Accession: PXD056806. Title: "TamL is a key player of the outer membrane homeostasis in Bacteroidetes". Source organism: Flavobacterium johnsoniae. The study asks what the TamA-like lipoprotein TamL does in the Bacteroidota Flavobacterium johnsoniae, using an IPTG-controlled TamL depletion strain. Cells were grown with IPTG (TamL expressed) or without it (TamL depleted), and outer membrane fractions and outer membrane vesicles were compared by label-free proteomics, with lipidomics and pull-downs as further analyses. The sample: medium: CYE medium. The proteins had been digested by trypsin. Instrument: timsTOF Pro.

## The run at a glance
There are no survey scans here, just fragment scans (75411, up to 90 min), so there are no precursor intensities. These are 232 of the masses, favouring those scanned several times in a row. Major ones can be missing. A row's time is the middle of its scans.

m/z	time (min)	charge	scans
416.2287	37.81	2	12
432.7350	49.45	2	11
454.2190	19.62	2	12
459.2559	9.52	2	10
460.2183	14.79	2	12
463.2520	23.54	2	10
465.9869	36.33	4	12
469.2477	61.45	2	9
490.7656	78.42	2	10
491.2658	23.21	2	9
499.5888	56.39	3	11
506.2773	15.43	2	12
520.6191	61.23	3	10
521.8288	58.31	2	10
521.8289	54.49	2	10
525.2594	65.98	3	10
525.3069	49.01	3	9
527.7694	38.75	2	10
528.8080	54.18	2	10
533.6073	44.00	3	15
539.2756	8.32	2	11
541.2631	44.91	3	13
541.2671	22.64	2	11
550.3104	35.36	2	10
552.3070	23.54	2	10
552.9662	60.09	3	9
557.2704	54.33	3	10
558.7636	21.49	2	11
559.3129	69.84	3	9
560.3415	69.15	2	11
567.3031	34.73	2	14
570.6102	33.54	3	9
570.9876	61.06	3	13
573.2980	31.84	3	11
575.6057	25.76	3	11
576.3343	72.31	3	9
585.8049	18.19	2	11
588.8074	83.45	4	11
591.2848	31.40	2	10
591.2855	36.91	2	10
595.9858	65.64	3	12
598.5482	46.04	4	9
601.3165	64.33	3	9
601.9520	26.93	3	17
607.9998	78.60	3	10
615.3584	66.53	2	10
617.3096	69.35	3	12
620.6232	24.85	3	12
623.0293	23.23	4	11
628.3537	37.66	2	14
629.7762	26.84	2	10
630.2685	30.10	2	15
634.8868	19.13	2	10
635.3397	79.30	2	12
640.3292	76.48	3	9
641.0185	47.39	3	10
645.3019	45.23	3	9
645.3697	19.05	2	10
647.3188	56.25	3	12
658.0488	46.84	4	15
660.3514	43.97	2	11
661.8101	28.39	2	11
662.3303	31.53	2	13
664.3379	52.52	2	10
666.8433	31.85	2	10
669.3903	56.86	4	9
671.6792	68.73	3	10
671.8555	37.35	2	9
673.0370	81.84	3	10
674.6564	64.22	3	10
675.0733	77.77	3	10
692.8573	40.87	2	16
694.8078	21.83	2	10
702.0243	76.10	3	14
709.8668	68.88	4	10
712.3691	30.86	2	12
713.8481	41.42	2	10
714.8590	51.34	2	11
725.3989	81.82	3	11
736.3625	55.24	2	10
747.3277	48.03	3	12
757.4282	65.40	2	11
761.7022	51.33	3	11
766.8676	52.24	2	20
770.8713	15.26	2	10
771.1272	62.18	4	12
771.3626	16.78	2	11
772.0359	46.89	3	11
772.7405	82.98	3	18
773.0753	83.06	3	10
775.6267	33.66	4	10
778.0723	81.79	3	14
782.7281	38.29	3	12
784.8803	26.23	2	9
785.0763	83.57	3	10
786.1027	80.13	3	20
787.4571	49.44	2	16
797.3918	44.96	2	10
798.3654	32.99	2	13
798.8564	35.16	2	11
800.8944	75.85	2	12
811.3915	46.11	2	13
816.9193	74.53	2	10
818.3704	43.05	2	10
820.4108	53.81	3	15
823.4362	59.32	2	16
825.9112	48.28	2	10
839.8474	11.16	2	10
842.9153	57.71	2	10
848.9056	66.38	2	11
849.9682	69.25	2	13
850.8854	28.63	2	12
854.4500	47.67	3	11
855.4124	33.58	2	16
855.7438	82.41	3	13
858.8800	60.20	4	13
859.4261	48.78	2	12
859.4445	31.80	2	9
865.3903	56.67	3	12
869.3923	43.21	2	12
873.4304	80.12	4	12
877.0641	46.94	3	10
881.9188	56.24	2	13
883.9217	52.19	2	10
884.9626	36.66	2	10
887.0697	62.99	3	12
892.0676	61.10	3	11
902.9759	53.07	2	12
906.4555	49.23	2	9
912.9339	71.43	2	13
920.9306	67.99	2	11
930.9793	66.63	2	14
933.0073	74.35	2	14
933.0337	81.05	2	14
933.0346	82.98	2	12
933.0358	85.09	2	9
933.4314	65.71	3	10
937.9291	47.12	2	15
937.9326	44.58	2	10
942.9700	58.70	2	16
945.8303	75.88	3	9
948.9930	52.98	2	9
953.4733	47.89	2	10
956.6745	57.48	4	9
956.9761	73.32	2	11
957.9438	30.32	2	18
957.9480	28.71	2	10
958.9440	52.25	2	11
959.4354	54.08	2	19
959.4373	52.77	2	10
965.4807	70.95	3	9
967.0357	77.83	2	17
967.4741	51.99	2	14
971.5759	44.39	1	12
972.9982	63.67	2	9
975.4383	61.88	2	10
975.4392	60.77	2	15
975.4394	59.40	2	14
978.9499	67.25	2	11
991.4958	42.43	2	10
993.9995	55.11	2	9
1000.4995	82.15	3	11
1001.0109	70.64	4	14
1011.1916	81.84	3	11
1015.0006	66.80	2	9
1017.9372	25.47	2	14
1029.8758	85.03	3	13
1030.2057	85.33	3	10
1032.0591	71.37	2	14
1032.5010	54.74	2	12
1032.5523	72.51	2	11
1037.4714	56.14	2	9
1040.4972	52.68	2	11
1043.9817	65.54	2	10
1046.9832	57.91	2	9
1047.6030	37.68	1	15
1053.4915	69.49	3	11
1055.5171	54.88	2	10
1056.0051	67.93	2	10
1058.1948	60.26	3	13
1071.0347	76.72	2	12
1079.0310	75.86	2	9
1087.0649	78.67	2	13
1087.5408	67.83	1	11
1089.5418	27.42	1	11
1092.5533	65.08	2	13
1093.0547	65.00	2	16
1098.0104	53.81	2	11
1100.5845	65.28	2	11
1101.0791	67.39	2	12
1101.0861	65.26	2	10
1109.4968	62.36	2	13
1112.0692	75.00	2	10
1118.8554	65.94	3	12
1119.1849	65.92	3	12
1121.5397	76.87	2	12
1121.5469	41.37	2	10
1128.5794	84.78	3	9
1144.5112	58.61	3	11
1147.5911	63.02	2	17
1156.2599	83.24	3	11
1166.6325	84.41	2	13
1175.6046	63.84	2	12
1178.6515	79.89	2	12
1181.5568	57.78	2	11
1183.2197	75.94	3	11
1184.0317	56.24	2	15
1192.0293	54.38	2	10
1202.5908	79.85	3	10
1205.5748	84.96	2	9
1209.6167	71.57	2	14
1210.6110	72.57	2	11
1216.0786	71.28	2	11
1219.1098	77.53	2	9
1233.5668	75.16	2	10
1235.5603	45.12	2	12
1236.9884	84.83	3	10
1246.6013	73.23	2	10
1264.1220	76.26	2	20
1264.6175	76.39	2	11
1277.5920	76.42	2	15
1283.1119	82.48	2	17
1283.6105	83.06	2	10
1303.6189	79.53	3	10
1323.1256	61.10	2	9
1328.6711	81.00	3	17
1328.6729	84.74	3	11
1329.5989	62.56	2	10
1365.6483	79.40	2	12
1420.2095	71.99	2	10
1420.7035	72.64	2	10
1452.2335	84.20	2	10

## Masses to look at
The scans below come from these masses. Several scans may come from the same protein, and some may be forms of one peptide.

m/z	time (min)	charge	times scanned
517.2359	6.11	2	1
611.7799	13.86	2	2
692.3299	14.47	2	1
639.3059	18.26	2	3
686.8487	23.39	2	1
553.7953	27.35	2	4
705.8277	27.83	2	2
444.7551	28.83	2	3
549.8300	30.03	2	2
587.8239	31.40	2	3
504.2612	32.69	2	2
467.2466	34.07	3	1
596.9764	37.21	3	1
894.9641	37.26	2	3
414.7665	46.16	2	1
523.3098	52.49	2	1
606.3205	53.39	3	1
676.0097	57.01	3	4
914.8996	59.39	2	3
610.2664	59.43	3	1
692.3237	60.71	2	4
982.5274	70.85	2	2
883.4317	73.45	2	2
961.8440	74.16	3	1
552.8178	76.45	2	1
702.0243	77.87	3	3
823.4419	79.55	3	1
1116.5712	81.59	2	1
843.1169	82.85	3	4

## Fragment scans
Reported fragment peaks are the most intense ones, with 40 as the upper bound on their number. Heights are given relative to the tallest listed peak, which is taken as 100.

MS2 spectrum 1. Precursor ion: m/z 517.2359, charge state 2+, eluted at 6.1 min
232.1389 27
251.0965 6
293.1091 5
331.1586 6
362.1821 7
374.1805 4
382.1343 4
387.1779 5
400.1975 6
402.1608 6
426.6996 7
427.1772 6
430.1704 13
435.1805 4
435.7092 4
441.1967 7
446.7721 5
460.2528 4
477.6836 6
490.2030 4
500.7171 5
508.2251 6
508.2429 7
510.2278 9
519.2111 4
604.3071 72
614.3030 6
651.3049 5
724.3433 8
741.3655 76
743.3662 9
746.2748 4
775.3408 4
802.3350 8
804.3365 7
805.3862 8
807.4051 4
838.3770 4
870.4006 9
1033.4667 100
Ions assigned: 232.1389 is y2, 460.2528 is y4, 604.3071 is y6, 741.3655 is y7, 870.4006 is y8, 435.7092 is y8++, 293.1091 is b2, 430.1704 is b3, 802.3350 is b7, 724.3433 is y7-NH3, 362.1821 is y7-H2O++, 426.6996 is y8-H2O++, 508.2251 is precursor-H2O++, 1033.4667 is precursor
Peptide: YEHSGIDGR
Estimated confidence: confident, 98%
From: Penicillin-binding protein 1A (mrcA, Q8KRN9)

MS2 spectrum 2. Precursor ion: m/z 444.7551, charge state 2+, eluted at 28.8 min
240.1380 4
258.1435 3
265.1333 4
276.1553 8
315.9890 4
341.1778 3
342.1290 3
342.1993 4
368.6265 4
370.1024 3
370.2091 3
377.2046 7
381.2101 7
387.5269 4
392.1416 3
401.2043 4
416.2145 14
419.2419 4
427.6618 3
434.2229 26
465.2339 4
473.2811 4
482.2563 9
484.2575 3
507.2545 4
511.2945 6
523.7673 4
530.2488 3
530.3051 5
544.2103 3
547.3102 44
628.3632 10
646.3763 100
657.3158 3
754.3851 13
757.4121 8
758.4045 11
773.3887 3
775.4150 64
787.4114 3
Ions assigned: 276.1553 is y2, 377.2046 is y3, 434.2229 is y4, 547.3102 is y5, 646.3763 is y6, 775.4150 is y7, 342.1993 is b3, 258.1435 is y2-H2O, 416.2145 is y4-H2O, 628.3632 is y6-H2O, 757.4121 is y7-H2O, 758.4045 is y7-NH3, 401.2043 is LGTE internal
Peptide: IEVLGTEK
Estimated confidence: confident, 99%
From: Chromosome segregation protein (SAMN05444388_105335, A0A1M5PDV7)

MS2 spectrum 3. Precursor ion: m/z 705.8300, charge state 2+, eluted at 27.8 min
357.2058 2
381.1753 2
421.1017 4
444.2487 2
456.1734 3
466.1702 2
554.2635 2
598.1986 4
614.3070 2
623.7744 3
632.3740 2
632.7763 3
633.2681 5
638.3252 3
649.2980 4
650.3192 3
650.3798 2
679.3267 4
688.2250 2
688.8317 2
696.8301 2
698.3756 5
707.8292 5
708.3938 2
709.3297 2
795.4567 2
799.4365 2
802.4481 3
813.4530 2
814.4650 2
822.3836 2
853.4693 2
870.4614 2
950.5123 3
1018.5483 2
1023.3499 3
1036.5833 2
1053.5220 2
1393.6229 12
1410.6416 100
Ions assigned: 650.3798 is y5, 813.4530 is y6, 950.5123 is y7, 598.1986 is b5, 1023.3499 is b8, 632.7763 is b10++, 632.3740 is y5-H2O, 623.7744 is b10-H2O++, 696.8301 is precursor-H2O++, 1410.6416 is precursor
Peptide: DAC[Carbamidomethyl]NHYFDKLK
Estimated confidence: probable, 90%
From: Chromosome segregation protein (SAMN05444388_105335, A0A1M5PDV7)

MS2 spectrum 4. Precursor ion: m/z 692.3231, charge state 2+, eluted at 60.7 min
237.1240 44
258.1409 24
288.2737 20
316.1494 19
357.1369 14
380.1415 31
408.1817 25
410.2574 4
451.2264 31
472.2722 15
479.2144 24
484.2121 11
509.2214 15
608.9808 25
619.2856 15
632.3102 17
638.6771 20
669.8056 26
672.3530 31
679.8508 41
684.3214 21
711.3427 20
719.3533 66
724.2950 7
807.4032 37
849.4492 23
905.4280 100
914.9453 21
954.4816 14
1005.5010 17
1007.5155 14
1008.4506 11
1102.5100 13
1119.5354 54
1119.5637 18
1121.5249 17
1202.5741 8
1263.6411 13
Ions assigned: 719.3533 is y6, 905.4280 is y7, 1119.5354 is y9, 380.1415 is b3, 479.2144 is b4, 258.1409 is y2-H2O, 472.2722 is y4-H2O, 1102.5100 is y9-NH3, 1202.5741 is y10-H2O, 237.1240 is a2, 316.1494 is TDV internal
Peptide: YTDVWNDLTEK
Estimated confidence: probable, 90%
From: Isoleucine--tRNA ligase (ileS, A5FM29)

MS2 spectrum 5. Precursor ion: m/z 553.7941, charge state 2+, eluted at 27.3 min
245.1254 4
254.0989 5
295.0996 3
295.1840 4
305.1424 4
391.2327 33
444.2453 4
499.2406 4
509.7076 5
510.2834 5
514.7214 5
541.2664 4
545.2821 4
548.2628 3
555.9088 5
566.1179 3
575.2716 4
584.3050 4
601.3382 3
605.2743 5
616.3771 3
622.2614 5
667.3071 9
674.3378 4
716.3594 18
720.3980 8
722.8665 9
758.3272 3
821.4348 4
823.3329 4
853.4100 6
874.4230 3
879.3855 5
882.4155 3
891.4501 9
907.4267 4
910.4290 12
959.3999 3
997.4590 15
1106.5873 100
Ions assigned: 391.2327 is y3, 720.3980 is y6, 891.4501 is y8, 510.2834 is y9++, 601.3382 is b6, 716.3594 is b7, 874.4230 is y8-NH3, 584.3050 is b6-NH3, 545.2821 is precursor-NH3++, 1106.5873 is precursor
Peptide: SKGNTIDPFK
Estimated confidence: confident, 99%
From: Isoleucine--tRNA ligase (ileS, A5FM29)

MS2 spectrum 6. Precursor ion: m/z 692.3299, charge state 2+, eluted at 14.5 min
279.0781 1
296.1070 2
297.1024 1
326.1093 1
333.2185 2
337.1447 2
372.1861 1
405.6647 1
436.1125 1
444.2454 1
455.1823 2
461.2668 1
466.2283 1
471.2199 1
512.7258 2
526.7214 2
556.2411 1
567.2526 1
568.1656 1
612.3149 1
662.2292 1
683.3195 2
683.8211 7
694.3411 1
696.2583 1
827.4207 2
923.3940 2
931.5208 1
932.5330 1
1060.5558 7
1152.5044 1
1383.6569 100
Ions assigned: 333.2185 is y3, 461.2668 is y4, 931.5208 is y8, 1060.5558 is y9, 612.3149 is y10++, 568.1656 is b4, 696.2583 is b5, 405.6647 is b6++, 923.3940 is b7, 444.2454 is y4-NH3, 567.2526 is b9-NH3++, 296.1070 is a2, 683.3195 is precursor-H2O++, 683.8211 is precursor-NH3++, 1383.6569 is precursor
Peptide: C[Carbamidomethyl]YEDKNLQVSK
Estimated confidence: confident, 99%
From: Penicillin-binding protein 1A (mrcA, Q8KRN9)

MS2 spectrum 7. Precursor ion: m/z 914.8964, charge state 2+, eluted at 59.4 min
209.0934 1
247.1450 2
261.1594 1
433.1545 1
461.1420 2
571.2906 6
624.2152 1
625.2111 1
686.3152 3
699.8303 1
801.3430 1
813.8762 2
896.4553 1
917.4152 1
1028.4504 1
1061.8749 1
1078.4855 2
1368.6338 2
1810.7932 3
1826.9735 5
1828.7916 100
Ions assigned: 261.1594 is y2, 571.2906 is y4, 686.3152 is y5, 801.3430 is y6, 1368.6338 is y10, 813.8762 is y12++, 624.2152 is b5, 1028.4504 is b8, 1828.7916 is precursor
Peptide: SDEEYKYIDDYFNK
Estimated confidence: probable, 90%
From: Uncharacterized protein (SAMN05444388_110120, A0A1M5SST7)

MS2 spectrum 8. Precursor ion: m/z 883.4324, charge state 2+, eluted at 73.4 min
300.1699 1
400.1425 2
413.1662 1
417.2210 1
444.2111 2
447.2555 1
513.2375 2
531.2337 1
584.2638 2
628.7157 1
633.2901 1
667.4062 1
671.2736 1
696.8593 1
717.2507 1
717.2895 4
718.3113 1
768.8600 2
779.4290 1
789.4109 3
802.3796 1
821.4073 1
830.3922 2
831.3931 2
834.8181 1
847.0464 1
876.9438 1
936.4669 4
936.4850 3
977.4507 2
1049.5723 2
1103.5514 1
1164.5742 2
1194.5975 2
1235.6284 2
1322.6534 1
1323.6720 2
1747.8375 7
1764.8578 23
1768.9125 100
Ions assigned: 447.2555 is y4, 789.4109 is y7, 936.4850 is y8, 1049.5723 is y9, 1164.5742 is y10, 1235.6284 is y11, 1322.6534 is y12, 444.2111 is b5, 531.2337 is b6, 830.3922 is b9, 977.4507 is b10, 513.2375 is b6-H2O, 584.2638 is b7-H2O
Peptide: GTGDLSADIFDLNSNVK
Estimated confidence: probable, 90%
From: AsmA family protein (Fjoh_3185, A5FF12)

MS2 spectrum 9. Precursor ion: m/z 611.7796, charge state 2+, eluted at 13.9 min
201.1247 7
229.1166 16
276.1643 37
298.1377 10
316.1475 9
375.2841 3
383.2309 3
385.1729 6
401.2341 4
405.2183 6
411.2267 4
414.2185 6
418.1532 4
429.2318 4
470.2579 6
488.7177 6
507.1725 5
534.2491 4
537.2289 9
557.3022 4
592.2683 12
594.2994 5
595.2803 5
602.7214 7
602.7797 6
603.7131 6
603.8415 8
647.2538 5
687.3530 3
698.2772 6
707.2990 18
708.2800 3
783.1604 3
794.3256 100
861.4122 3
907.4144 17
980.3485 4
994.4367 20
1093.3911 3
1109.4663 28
Ions assigned: 276.1643 is y2, 592.2683 is y5, 707.2990 is y6, 794.3256 is y7, 907.4144 is y8, 994.4367 is y9, 1109.4663 is y10, 229.1166 is b2, 316.1475 is b3, 429.2318 is b4, 488.7177 is y9-H2O++, 298.1377 is b3-H2O, 411.2267 is b4-H2O, 201.1247 is a2, 401.2341 is a4, 602.7797 is precursor-H2O++, 418.1532 is SNDT internal
Peptide: IDSLSDSNDTR
Estimated confidence: confident, 99%
From: Chromosome segregation protein (SAMN05444388_105335, A0A1M5PDV7)

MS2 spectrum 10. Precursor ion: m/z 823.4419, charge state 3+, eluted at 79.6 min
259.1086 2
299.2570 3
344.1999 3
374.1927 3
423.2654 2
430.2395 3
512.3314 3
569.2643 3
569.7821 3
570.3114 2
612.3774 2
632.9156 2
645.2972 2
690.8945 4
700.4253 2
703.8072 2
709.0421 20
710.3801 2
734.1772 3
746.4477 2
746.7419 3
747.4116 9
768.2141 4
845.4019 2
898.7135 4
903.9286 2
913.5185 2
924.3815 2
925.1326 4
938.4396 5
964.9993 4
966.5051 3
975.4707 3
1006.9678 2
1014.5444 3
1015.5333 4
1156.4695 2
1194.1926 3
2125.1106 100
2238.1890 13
Ions assigned: 964.9993 is y17++, 2125.1106 is y19, 709.0421 is y19+++, 2238.1890 is y20, 746.7419 is y20+++, 344.1999 is b3
Peptide: VMIPVLDDNQRAEIEAISDLVK
Estimated confidence: possible, 60%
From: Isoleucine--tRNA ligase (ileS, A5FM29), if the peptide is right

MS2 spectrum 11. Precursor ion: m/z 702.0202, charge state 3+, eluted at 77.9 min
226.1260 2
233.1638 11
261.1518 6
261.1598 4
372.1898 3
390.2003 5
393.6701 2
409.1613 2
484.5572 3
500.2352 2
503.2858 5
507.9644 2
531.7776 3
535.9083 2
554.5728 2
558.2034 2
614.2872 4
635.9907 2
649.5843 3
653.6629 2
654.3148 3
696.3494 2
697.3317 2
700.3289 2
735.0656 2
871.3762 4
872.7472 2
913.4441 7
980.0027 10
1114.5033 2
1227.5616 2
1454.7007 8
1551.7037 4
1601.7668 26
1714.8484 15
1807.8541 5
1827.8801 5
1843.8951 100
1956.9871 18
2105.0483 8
Ions assigned: 871.3762 is y7, 500.2352 is y8++, 1114.5033 is y9, 1227.5616 is y10, 614.2872 is y10++, 1454.7007 is y12, 1601.7668 is y13, 1714.8484 is y14, 1843.8951 is y15, 1956.9871 is y16, 261.1598 is b2, 390.2003 is b3, 503.2858 is b4, 913.4441 is y15-H2O++, 372.1898 is b3-H2O, 233.1638 is a2, 696.3494 is precursor-NH3+++
Peptide: FIELFNILDKSETYDEK
Estimated confidence: confident, 99%
From: Uncharacterized protein (SAMN05444388_110120, A0A1M5SST7)

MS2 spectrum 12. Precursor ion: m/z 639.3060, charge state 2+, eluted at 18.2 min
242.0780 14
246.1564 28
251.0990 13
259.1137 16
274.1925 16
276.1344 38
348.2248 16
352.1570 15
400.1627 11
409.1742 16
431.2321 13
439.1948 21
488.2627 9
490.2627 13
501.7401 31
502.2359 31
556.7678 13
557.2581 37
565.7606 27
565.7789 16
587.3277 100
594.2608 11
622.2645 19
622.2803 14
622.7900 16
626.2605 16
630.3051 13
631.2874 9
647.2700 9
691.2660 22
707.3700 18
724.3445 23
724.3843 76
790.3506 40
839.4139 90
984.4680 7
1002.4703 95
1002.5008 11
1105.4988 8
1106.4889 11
Ions assigned: 246.1564 is y2, 431.2321 is y4, 488.2627 is y5, 587.3277 is y6, 724.3843 is y7, 839.4139 is y8, 1002.4703 is y9, 501.7401 is y9++, 565.7789 is y10++, 276.1344 is b2, 439.1948 is b3, 790.3506 is b6, 707.3700 is y7-NH3, 984.4680 is y9-H2O, 556.7678 is y10-H2O++, 557.2581 is y10-NH3++, 630.3051 is precursor-H2O++
Peptide: FQYDHVGQGAR
Estimated confidence: confident, 99%
From: Penicillin-binding protein 1A (mrcA, Q8KRN9)

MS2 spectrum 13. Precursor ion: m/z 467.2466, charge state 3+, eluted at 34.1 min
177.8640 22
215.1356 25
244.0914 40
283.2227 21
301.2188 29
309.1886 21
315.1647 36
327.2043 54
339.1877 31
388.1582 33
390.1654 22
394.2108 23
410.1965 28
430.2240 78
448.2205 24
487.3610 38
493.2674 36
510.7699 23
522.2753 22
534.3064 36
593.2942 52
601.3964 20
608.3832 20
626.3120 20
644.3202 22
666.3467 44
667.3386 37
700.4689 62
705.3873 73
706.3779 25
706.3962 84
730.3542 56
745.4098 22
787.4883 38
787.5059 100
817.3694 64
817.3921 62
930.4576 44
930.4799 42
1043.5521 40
Ions assigned: 430.2240 is y4, 593.2942 is y5, 730.3542 is y6, 817.3921 is y7, 930.4576 is y8, 1043.5521 is y9, 522.2753 is y9++, 315.1647 is y3-H2O, 390.1654 is YPE internal
Peptide: INELISHYPEGK
Estimated confidence: confident, 99%
From: NADH dehydrogenase subunit E (nuoE, A5FKI6)

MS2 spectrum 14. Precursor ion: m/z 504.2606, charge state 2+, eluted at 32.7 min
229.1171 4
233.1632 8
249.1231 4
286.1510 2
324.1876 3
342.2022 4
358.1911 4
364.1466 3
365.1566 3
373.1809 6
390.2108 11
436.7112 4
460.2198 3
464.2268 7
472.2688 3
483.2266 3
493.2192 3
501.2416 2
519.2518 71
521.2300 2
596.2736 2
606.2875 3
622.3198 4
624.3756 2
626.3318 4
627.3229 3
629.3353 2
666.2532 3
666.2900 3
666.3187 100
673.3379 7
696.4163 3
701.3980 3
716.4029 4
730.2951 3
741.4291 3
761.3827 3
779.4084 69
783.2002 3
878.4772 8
Ions assigned: 390.2108 is y3, 519.2518 is y4, 666.3187 is y5, 779.4084 is y6, 878.4772 is y7, 229.1171 is b2, 342.2022 is b3, 286.1510 is y2-NH3, 373.1809 is y3-NH3, 501.2416 is y4-H2O, 761.3827 is y6-H2O, 324.1876 is b3-H2O
Peptide: EVLFESQR
Estimated confidence: confident, 99%
From: Chromosome segregation protein (SAMN05444388_105335, A0A1M5PDV7)

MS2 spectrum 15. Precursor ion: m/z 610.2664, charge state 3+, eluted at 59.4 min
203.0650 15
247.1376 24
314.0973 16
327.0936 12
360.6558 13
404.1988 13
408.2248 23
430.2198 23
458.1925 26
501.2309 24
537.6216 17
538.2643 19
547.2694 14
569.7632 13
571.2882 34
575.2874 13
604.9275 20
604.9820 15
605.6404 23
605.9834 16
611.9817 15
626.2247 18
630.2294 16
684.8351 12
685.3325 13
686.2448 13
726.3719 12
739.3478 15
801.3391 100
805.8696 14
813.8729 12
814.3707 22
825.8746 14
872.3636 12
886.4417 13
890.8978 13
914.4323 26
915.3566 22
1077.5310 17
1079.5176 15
Same neutral mass as scan 7, in a different charge state and at about the same time. Shared peaks include that scan's y4, y6 and y12++.
Ions assigned: 408.2248 is y3, 571.2882 is y4, 801.3391 is y6, 914.4323 is y7, 684.8351 is y10++, 813.8729 is y12++, 203.0650 is b2, 915.3566 is b7, 458.1925 is b7++, 314.0973 is b3-H2O, 685.3325 is y10++ M+1, 814.3707 is y12++ M+1
Peptide: SDEEYKYIDDYFNK
Estimated confidence: probable, 90%
From: Uncharacterized protein (SAMN05444388_110120, A0A1M5SST7)

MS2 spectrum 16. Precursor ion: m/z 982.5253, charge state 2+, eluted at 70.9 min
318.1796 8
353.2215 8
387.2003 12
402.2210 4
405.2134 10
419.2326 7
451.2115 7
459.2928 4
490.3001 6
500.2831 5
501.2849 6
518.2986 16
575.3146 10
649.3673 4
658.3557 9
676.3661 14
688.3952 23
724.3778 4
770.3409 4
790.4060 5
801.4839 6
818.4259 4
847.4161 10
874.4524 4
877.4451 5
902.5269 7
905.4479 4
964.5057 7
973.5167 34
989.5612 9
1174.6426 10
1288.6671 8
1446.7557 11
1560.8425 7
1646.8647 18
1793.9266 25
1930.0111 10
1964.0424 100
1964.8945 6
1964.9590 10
Ions assigned: 459.2928 is y4, 688.3952 is y6, 801.4839 is y7, 902.5269 is y8, 989.5612 is y9, 1174.6426 is y12, 1288.6671 is y13, 1446.7557 is y15, 1646.8647 is y17, 1793.9266 is y18, 318.1796 is b3, 405.2134 is b4, 518.2986 is b5, 575.3146 is b6, 676.3661 is b7, 790.4060 is b8, 847.4161 is b9, 387.2003 is b4-H2O, 500.2831 is b5-H2O, 658.3557 is b7-H2O, 490.3001 is a5, 973.5167 is precursor-H2O++, 1964.0424 is precursor
Peptide: AVFSLGTNGGASTLTQQLAK
Estimated confidence: confident, 99%
From: Penicillin-binding protein 1A (mrcA, Q8KRN9)

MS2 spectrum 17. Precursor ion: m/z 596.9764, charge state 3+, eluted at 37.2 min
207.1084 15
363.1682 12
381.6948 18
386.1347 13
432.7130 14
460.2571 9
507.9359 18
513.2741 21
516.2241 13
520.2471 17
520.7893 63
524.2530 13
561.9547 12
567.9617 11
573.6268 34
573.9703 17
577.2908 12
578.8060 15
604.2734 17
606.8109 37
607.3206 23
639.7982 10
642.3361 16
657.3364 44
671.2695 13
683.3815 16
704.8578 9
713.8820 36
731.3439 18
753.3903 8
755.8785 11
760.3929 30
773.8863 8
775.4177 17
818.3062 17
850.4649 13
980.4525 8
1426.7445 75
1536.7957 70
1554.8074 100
Ions assigned: 775.4177 is y7, 520.7893 is y9++, 606.8109 is y11++, 657.3364 is y12++, 1426.7445 is y13, 713.8820 is y13++, 1554.8074 is y14, 363.1682 is b3, 577.2908 is b5, 1536.7957 is y14-H2O, 731.3439 is b7-H2O
Peptide: AYQLTGDHKTDLDAIK
Estimated confidence: probable, 90%
From: Chromosome segregation protein (SAMN05444388_105335, A0A1M5PDV7)

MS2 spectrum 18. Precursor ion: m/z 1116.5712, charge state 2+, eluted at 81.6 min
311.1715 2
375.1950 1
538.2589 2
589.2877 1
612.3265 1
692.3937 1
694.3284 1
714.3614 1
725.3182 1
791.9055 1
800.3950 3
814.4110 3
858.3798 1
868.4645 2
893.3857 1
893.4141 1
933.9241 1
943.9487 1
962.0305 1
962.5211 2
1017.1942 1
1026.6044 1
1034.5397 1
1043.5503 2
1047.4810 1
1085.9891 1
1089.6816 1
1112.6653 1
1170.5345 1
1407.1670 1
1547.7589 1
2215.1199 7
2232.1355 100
Ions assigned: 375.1950 is y3, 538.2589 is y4, 814.4110 is y6, 800.3950 is b7, 1034.5397 is y18-NH3++, 2232.1355 is precursor
Peptide: FPVNDNLASLSFLYLYNNK
Estimated confidence: possible, 60%
From: Uncharacterized protein (SAMN05444388_110120, A0A1M5SST7), if the peptide is right

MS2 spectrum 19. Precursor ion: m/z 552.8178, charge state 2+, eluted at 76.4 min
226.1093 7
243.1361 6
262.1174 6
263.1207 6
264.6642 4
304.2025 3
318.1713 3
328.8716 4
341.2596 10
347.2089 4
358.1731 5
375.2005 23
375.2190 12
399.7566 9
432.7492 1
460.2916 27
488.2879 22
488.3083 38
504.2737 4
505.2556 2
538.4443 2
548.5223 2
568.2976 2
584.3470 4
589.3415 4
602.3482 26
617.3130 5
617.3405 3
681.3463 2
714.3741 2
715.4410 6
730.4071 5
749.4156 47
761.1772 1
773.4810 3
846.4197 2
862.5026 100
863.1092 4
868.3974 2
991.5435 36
Ions assigned: 375.2190 is y3, 488.3083 is y4, 602.3482 is y5, 749.4156 is y6, 862.5026 is y7, 991.5435 is y8, 243.1361 is b2, 617.3405 is b5, 730.4071 is b6, 584.3470 is y5-H2O, 262.1174 is FN internal, 375.2005 is LFN internal, 488.2879 is LFNI internal
Peptide: IELFNILDK
Estimated confidence: confident, 99%
From: Uncharacterized protein (SAMN05444388_110120, A0A1M5SST7)

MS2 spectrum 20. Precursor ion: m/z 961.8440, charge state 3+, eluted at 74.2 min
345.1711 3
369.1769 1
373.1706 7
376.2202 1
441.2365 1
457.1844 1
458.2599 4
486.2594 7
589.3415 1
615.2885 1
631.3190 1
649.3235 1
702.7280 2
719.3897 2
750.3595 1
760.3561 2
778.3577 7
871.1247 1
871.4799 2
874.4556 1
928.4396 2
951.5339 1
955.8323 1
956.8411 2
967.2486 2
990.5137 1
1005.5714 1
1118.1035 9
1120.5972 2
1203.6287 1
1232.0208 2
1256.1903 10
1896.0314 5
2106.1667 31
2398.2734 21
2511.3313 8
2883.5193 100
Ions assigned: 1896.0314 is y17, 2106.1667 is y19, 1118.1035 is y20++, 2398.2734 is y21, 2511.3313 is y22, 1256.1903 is y22++, 373.1706 is b4, 486.2594 is b5, 649.3235 is b6, 778.3577 is b7, 631.3190 is b6-H2O, 760.3561 is b7-H2O, 458.2599 is a5, 955.8323 is precursor-H2O+++, 2883.5193 is precursor
Peptide: SGEVIYEPIPESHDVLNKDIAFAVIK
Estimated confidence: possible, 60%
From: Penicillin-binding protein 1A (mrcA, Q8KRN9), if the peptide is right

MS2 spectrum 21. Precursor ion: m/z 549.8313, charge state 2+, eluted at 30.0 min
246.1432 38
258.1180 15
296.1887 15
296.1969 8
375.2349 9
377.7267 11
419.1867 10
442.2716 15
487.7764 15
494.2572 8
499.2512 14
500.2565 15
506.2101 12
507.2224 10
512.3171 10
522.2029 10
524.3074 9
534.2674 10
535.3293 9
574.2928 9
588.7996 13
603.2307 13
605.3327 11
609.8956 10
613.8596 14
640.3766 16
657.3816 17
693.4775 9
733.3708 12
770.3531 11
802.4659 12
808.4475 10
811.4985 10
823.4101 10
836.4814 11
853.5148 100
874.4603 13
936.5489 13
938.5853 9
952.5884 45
Ions assigned: 657.3816 is y7, 442.2716 is b5, 938.5853 is b10, 640.3766 is y7-NH3
Peptide: VISAAKTGIPAA
Estimated confidence: possible, 55%
From: Uncharacterized protein (BKM63_14430, A0A1J7BSY3), if the peptide is right

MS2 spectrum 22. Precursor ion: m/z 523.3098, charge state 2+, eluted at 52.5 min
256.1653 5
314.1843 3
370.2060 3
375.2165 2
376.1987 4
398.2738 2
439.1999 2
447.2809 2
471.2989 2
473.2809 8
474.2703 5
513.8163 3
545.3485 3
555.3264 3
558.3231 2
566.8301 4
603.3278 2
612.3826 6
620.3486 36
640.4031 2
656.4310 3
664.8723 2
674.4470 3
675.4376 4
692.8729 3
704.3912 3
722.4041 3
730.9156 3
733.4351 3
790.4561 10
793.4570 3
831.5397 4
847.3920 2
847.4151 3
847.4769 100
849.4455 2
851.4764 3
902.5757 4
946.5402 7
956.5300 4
Ions assigned: 473.2809 is y4, 620.3486 is y5, 733.4351 is y6, 790.4561 is y7, 847.4769 is y8, 946.5402 is y9, 256.1653 is b3, 603.3278 is y5-NH3, 555.3264 is b6-H2O
Peptide: VVGGLFVQAR
Estimated confidence: confident, 99%
From: Outer membrane protein beta-barrel domain-containing protein (Fjoh_0127, A5FNR2)

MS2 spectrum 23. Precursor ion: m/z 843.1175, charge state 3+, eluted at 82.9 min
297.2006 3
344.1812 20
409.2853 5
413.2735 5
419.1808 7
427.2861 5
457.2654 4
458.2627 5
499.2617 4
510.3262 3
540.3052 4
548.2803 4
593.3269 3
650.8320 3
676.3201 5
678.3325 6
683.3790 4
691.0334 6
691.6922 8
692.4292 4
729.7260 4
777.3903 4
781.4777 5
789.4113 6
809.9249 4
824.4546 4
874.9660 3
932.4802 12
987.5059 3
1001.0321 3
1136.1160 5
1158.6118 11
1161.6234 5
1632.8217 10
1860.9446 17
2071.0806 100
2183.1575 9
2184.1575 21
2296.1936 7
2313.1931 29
Ions assigned: none
Peptide: not identified

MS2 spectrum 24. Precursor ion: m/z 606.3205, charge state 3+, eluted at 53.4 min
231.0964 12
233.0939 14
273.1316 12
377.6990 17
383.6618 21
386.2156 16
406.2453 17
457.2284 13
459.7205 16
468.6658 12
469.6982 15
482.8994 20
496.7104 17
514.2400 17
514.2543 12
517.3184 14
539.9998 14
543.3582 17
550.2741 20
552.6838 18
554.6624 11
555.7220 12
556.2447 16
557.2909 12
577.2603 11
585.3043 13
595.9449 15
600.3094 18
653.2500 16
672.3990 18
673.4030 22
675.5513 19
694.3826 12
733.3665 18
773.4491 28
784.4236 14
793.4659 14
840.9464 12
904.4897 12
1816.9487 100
Ions assigned: 543.3582 is y5, 672.3990 is y6, 773.4491 is y7, 904.4897 is y8, 457.2284 is b7++, 514.2400 is b8-NH3++, 273.1316 is a2, 600.3094 is precursor-H2O+++
Peptide: HYKQEINMTEALIAR
Estimated confidence: probable, 90%
From: NADH dehydrogenase subunit E (nuoE, A5FKI6)

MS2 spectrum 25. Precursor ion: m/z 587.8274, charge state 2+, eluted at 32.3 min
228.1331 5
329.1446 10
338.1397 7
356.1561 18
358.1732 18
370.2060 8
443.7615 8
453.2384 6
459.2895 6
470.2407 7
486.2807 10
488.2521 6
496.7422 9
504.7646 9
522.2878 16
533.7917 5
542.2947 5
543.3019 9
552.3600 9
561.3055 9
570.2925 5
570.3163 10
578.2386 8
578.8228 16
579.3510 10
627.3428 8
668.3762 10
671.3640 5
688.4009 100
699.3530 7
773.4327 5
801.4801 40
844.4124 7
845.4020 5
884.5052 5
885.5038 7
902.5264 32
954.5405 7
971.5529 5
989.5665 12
Against scan 16, this peptide measures about 789.40 Da lighter. The peaks in common include scan 16's y4, y6, y7, y8 and y9.
Ions assigned: 459.2895 is y4, 688.4009 is y6, 801.4801 is y7, 902.5264 is y8, 989.5665 is y9, 844.4124 is b9, 570.3163 is y5-NH3, 671.3640 is y6-NH3, 885.5038 is y8-NH3, 971.5529 is y9-H2O, 486.2807 is y9-H2O++, 522.2878 is y10-NH3++, 356.1561 is b5-H2O, 570.2925 is b7-H2O, 578.8228 is precursor-H2O++, 358.1732 is TQQ internal, 370.2060 is QQL internal
Peptide: GGASTLTQQLAK
Estimated confidence: confident, 99%
From: Penicillin-binding protein 1A (mrcA, Q8KRN9)

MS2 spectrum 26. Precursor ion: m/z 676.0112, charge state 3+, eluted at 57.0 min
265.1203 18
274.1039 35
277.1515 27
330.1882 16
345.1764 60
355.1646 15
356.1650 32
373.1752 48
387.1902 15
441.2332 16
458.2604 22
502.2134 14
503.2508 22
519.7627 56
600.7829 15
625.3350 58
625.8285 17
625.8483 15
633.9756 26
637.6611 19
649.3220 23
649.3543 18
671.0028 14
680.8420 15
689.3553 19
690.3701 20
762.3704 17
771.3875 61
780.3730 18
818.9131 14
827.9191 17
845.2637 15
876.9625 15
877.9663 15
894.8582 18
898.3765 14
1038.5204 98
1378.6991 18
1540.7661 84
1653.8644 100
Ions assigned: 1038.5204 is y9, 519.7627 is y9++, 689.3553 is y12++, 1540.7661 is y13, 1653.8644 is y14, 876.9625 is y15++, 274.1039 is b3, 373.1752 is b4, 649.3220 is b6, 680.8420 is y12-NH3++, 762.3704 is y13-NH3++, 818.9131 is y14-NH3++, 355.1646 is b4-H2O, 345.1764 is a4, 503.2508 is IYEP internal
Peptide: SGEVIYEPIPESHDVLNK
Estimated confidence: probable, 90%
From: Penicillin-binding protein 1A (mrcA, Q8KRN9)

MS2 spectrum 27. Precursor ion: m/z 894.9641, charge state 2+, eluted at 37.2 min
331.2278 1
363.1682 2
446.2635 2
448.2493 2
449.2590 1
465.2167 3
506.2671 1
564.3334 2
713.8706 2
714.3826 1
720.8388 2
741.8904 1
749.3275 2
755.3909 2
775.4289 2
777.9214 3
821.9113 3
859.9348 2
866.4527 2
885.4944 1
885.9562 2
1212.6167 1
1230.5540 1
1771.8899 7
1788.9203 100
Same neutral mass as scan 17, in a different charge state and at about the same time. The peaks in common include that scan's b3, y7 and y13++.
Ions assigned: 331.2278 is y3, 446.2635 is y4, 775.4289 is y7, 1212.6167 is y11, 713.8706 is y13++, 777.9214 is y14++, 363.1682 is b3, 1230.5540 is b11, 821.9113 is b15++, 885.4944 is y8-H2O, 720.8388 is b13-H2O++, 885.9562 is precursor-H2O++, 1788.9203 is precursor
Peptide: AYQLTGDHKTDLDAIK
Estimated confidence: confident, 99%
From: Chromosome segregation protein (SAMN05444388_105335, A0A1M5PDV7)

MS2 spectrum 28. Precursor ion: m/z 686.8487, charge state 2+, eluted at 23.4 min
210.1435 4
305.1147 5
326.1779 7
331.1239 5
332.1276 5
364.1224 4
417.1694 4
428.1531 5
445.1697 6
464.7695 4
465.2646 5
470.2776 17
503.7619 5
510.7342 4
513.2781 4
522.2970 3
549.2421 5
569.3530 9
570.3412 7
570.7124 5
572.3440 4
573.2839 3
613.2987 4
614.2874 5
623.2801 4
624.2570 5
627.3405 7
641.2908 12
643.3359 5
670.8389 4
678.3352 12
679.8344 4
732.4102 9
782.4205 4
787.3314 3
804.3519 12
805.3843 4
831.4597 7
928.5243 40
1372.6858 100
Ions assigned: 470.2776 is y4, 732.4102 is y6, 831.4597 is y7, 928.5243 is y8, 464.7695 is y8++, 643.3359 is y12++, 331.1239 is b4, 445.1697 is b5, 641.2908 is b7, 804.3519 is b8, 513.2781 is y9-NH3++, 623.2801 is b7-H2O, 624.2570 is b7-NH3, 787.3314 is b8-NH3, 613.2987 is a7, 678.3352 is precursor-NH3++, 1372.6858 is precursor
Peptide: SGGENPVYVSVHK
Estimated confidence: confident, 99%
From: 6-phosphogluconolactonase (Fjoh_4700, A5FAR3)

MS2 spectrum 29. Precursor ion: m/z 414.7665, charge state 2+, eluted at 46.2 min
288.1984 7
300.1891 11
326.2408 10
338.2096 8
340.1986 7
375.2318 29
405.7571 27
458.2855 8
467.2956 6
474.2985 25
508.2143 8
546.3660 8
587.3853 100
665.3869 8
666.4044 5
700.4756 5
Ions assigned: 288.1984 is y2, 375.2318 is y3, 474.2985 is y4, 587.3853 is y5, 700.4756 is y6, 338.2096 is b3-NH3, 405.7571 is precursor-H2O++, 300.1891 is LVS internal, 326.2408 is ILV internal
Peptide: QILVSIR
Estimated confidence: confident, 99%
From: Uncharacterized protein (SAMN05444388_110120, A0A1M5SST7)

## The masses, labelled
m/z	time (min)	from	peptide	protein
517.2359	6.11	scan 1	YEHSGIDGR	mrcA
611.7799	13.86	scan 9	IDSLSDSNDTR	Chromosome segregation protein (A0A1M5PDV7)
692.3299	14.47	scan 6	C[Carbamidomethyl]YEDKNLQVSK	mrcA
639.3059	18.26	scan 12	FQYDHVGQGAR	mrcA
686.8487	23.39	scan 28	SGGENPVYVSVHK	6-phosphogluconolactonase (A5FAR3)
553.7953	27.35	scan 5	SKGNTIDPFK	ileS
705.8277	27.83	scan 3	DAC[Carbamidomethyl]NHYFDKLK	Chromosome segregation protein (A0A1M5PDV7)
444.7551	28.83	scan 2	IEVLGTEK	Chromosome segregation protein (A0A1M5PDV7)
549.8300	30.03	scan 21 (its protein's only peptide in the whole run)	VISAAKTGIPAA (uncertain)	Uncharacterized protein (A0A1J7BSY3), if the peptide is right (rests on one peptide)
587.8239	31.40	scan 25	GGASTLTQQLAK	mrcA
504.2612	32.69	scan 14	EVLFESQR	Chromosome segregation protein (A0A1M5PDV7)
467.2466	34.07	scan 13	INELISHYPEGK	nuoE
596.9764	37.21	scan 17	AYQLTGDHKTDLDAIK	Chromosome segregation protein (A0A1M5PDV7)
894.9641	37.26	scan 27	AYQLTGDHKTDLDAIK	Chromosome segregation protein (A0A1M5PDV7)
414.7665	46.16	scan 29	QILVSIR	Uncharacterized protein (A0A1M5SST7)
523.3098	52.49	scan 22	VVGGLFVQAR	Outer membrane protein beta-barrel domain-containing protein (A5FNR2)
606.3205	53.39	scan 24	HYKQEINMTEALIAR	nuoE
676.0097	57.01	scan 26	SGEVIYEPIPESHDVLNK	mrcA
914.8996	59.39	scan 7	SDEEYKYIDDYFNK	Uncharacterized protein (A0A1M5SST7)
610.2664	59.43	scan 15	SDEEYKYIDDYFNK	Uncharacterized protein (A0A1M5SST7)
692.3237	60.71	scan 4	YTDVWNDLTEK	ileS
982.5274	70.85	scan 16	AVFSLGTNGGASTLTQQLAK	mrcA
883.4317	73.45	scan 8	GTGDLSADIFDLNSNVK	AsmA family protein (A5FF12)
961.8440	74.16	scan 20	SGEVIYEPIPESHDVLNKDIAFAVIK (uncertain)	mrcA, if the peptide is right
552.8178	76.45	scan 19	IELFNILDK	Uncharacterized protein (A0A1M5SST7)
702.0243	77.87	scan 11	FIELFNILDKSETYDEK	Uncharacterized protein (A0A1M5SST7)
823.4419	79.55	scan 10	VMIPVLDDNQRAEIEAISDLVK (uncertain)	ileS, if the peptide is right
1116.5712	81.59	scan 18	FPVNDNLASLSFLYLYNNK (uncertain)	Uncharacterized protein (A0A1M5SST7), if the peptide is right
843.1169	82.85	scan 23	unknown	-

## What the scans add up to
- Scans 1, 6, 12, 16, 25 and 26: 6 peptides of Penicillin-binding protein 1A (mrcA, Q8KRN9). These scans cover residues 106-114, 119-138, 449-459, 599-616 and 721-731 of its 768 residues. Scan 20 may belong here too.
- Scans 2, 3, 9, 14, 17 and 27: 5 peptides of Chromosome segregation protein (SAMN05444388_105335, A0A1M5PDV7). These scans cover residues 326-333, 350-357, 475-485, 511-526 and 576-586 of its 659 residues.
- Scans 4 and 5: 2 peptides of Isoleucine--tRNA ligase (ileS, A5FM29). These scans cover residues 129-139 and 686-695 of its 1133 residues. Scan 10 may belong here too.
- Scans 7, 11, 15, 19 and 29: 4 peptides of Uncharacterized protein (SAMN05444388_110120, A0A1M5SST7). These scans cover residues 39-55, 78-84 and 197-210 of its 514 residues. Scan 18 may belong here too.
- Scans 13 and 24: 2 peptides of NADH dehydrogenase subunit E (nuoE, A5FKI6). These scans cover residues 5-31 of its 176 residues.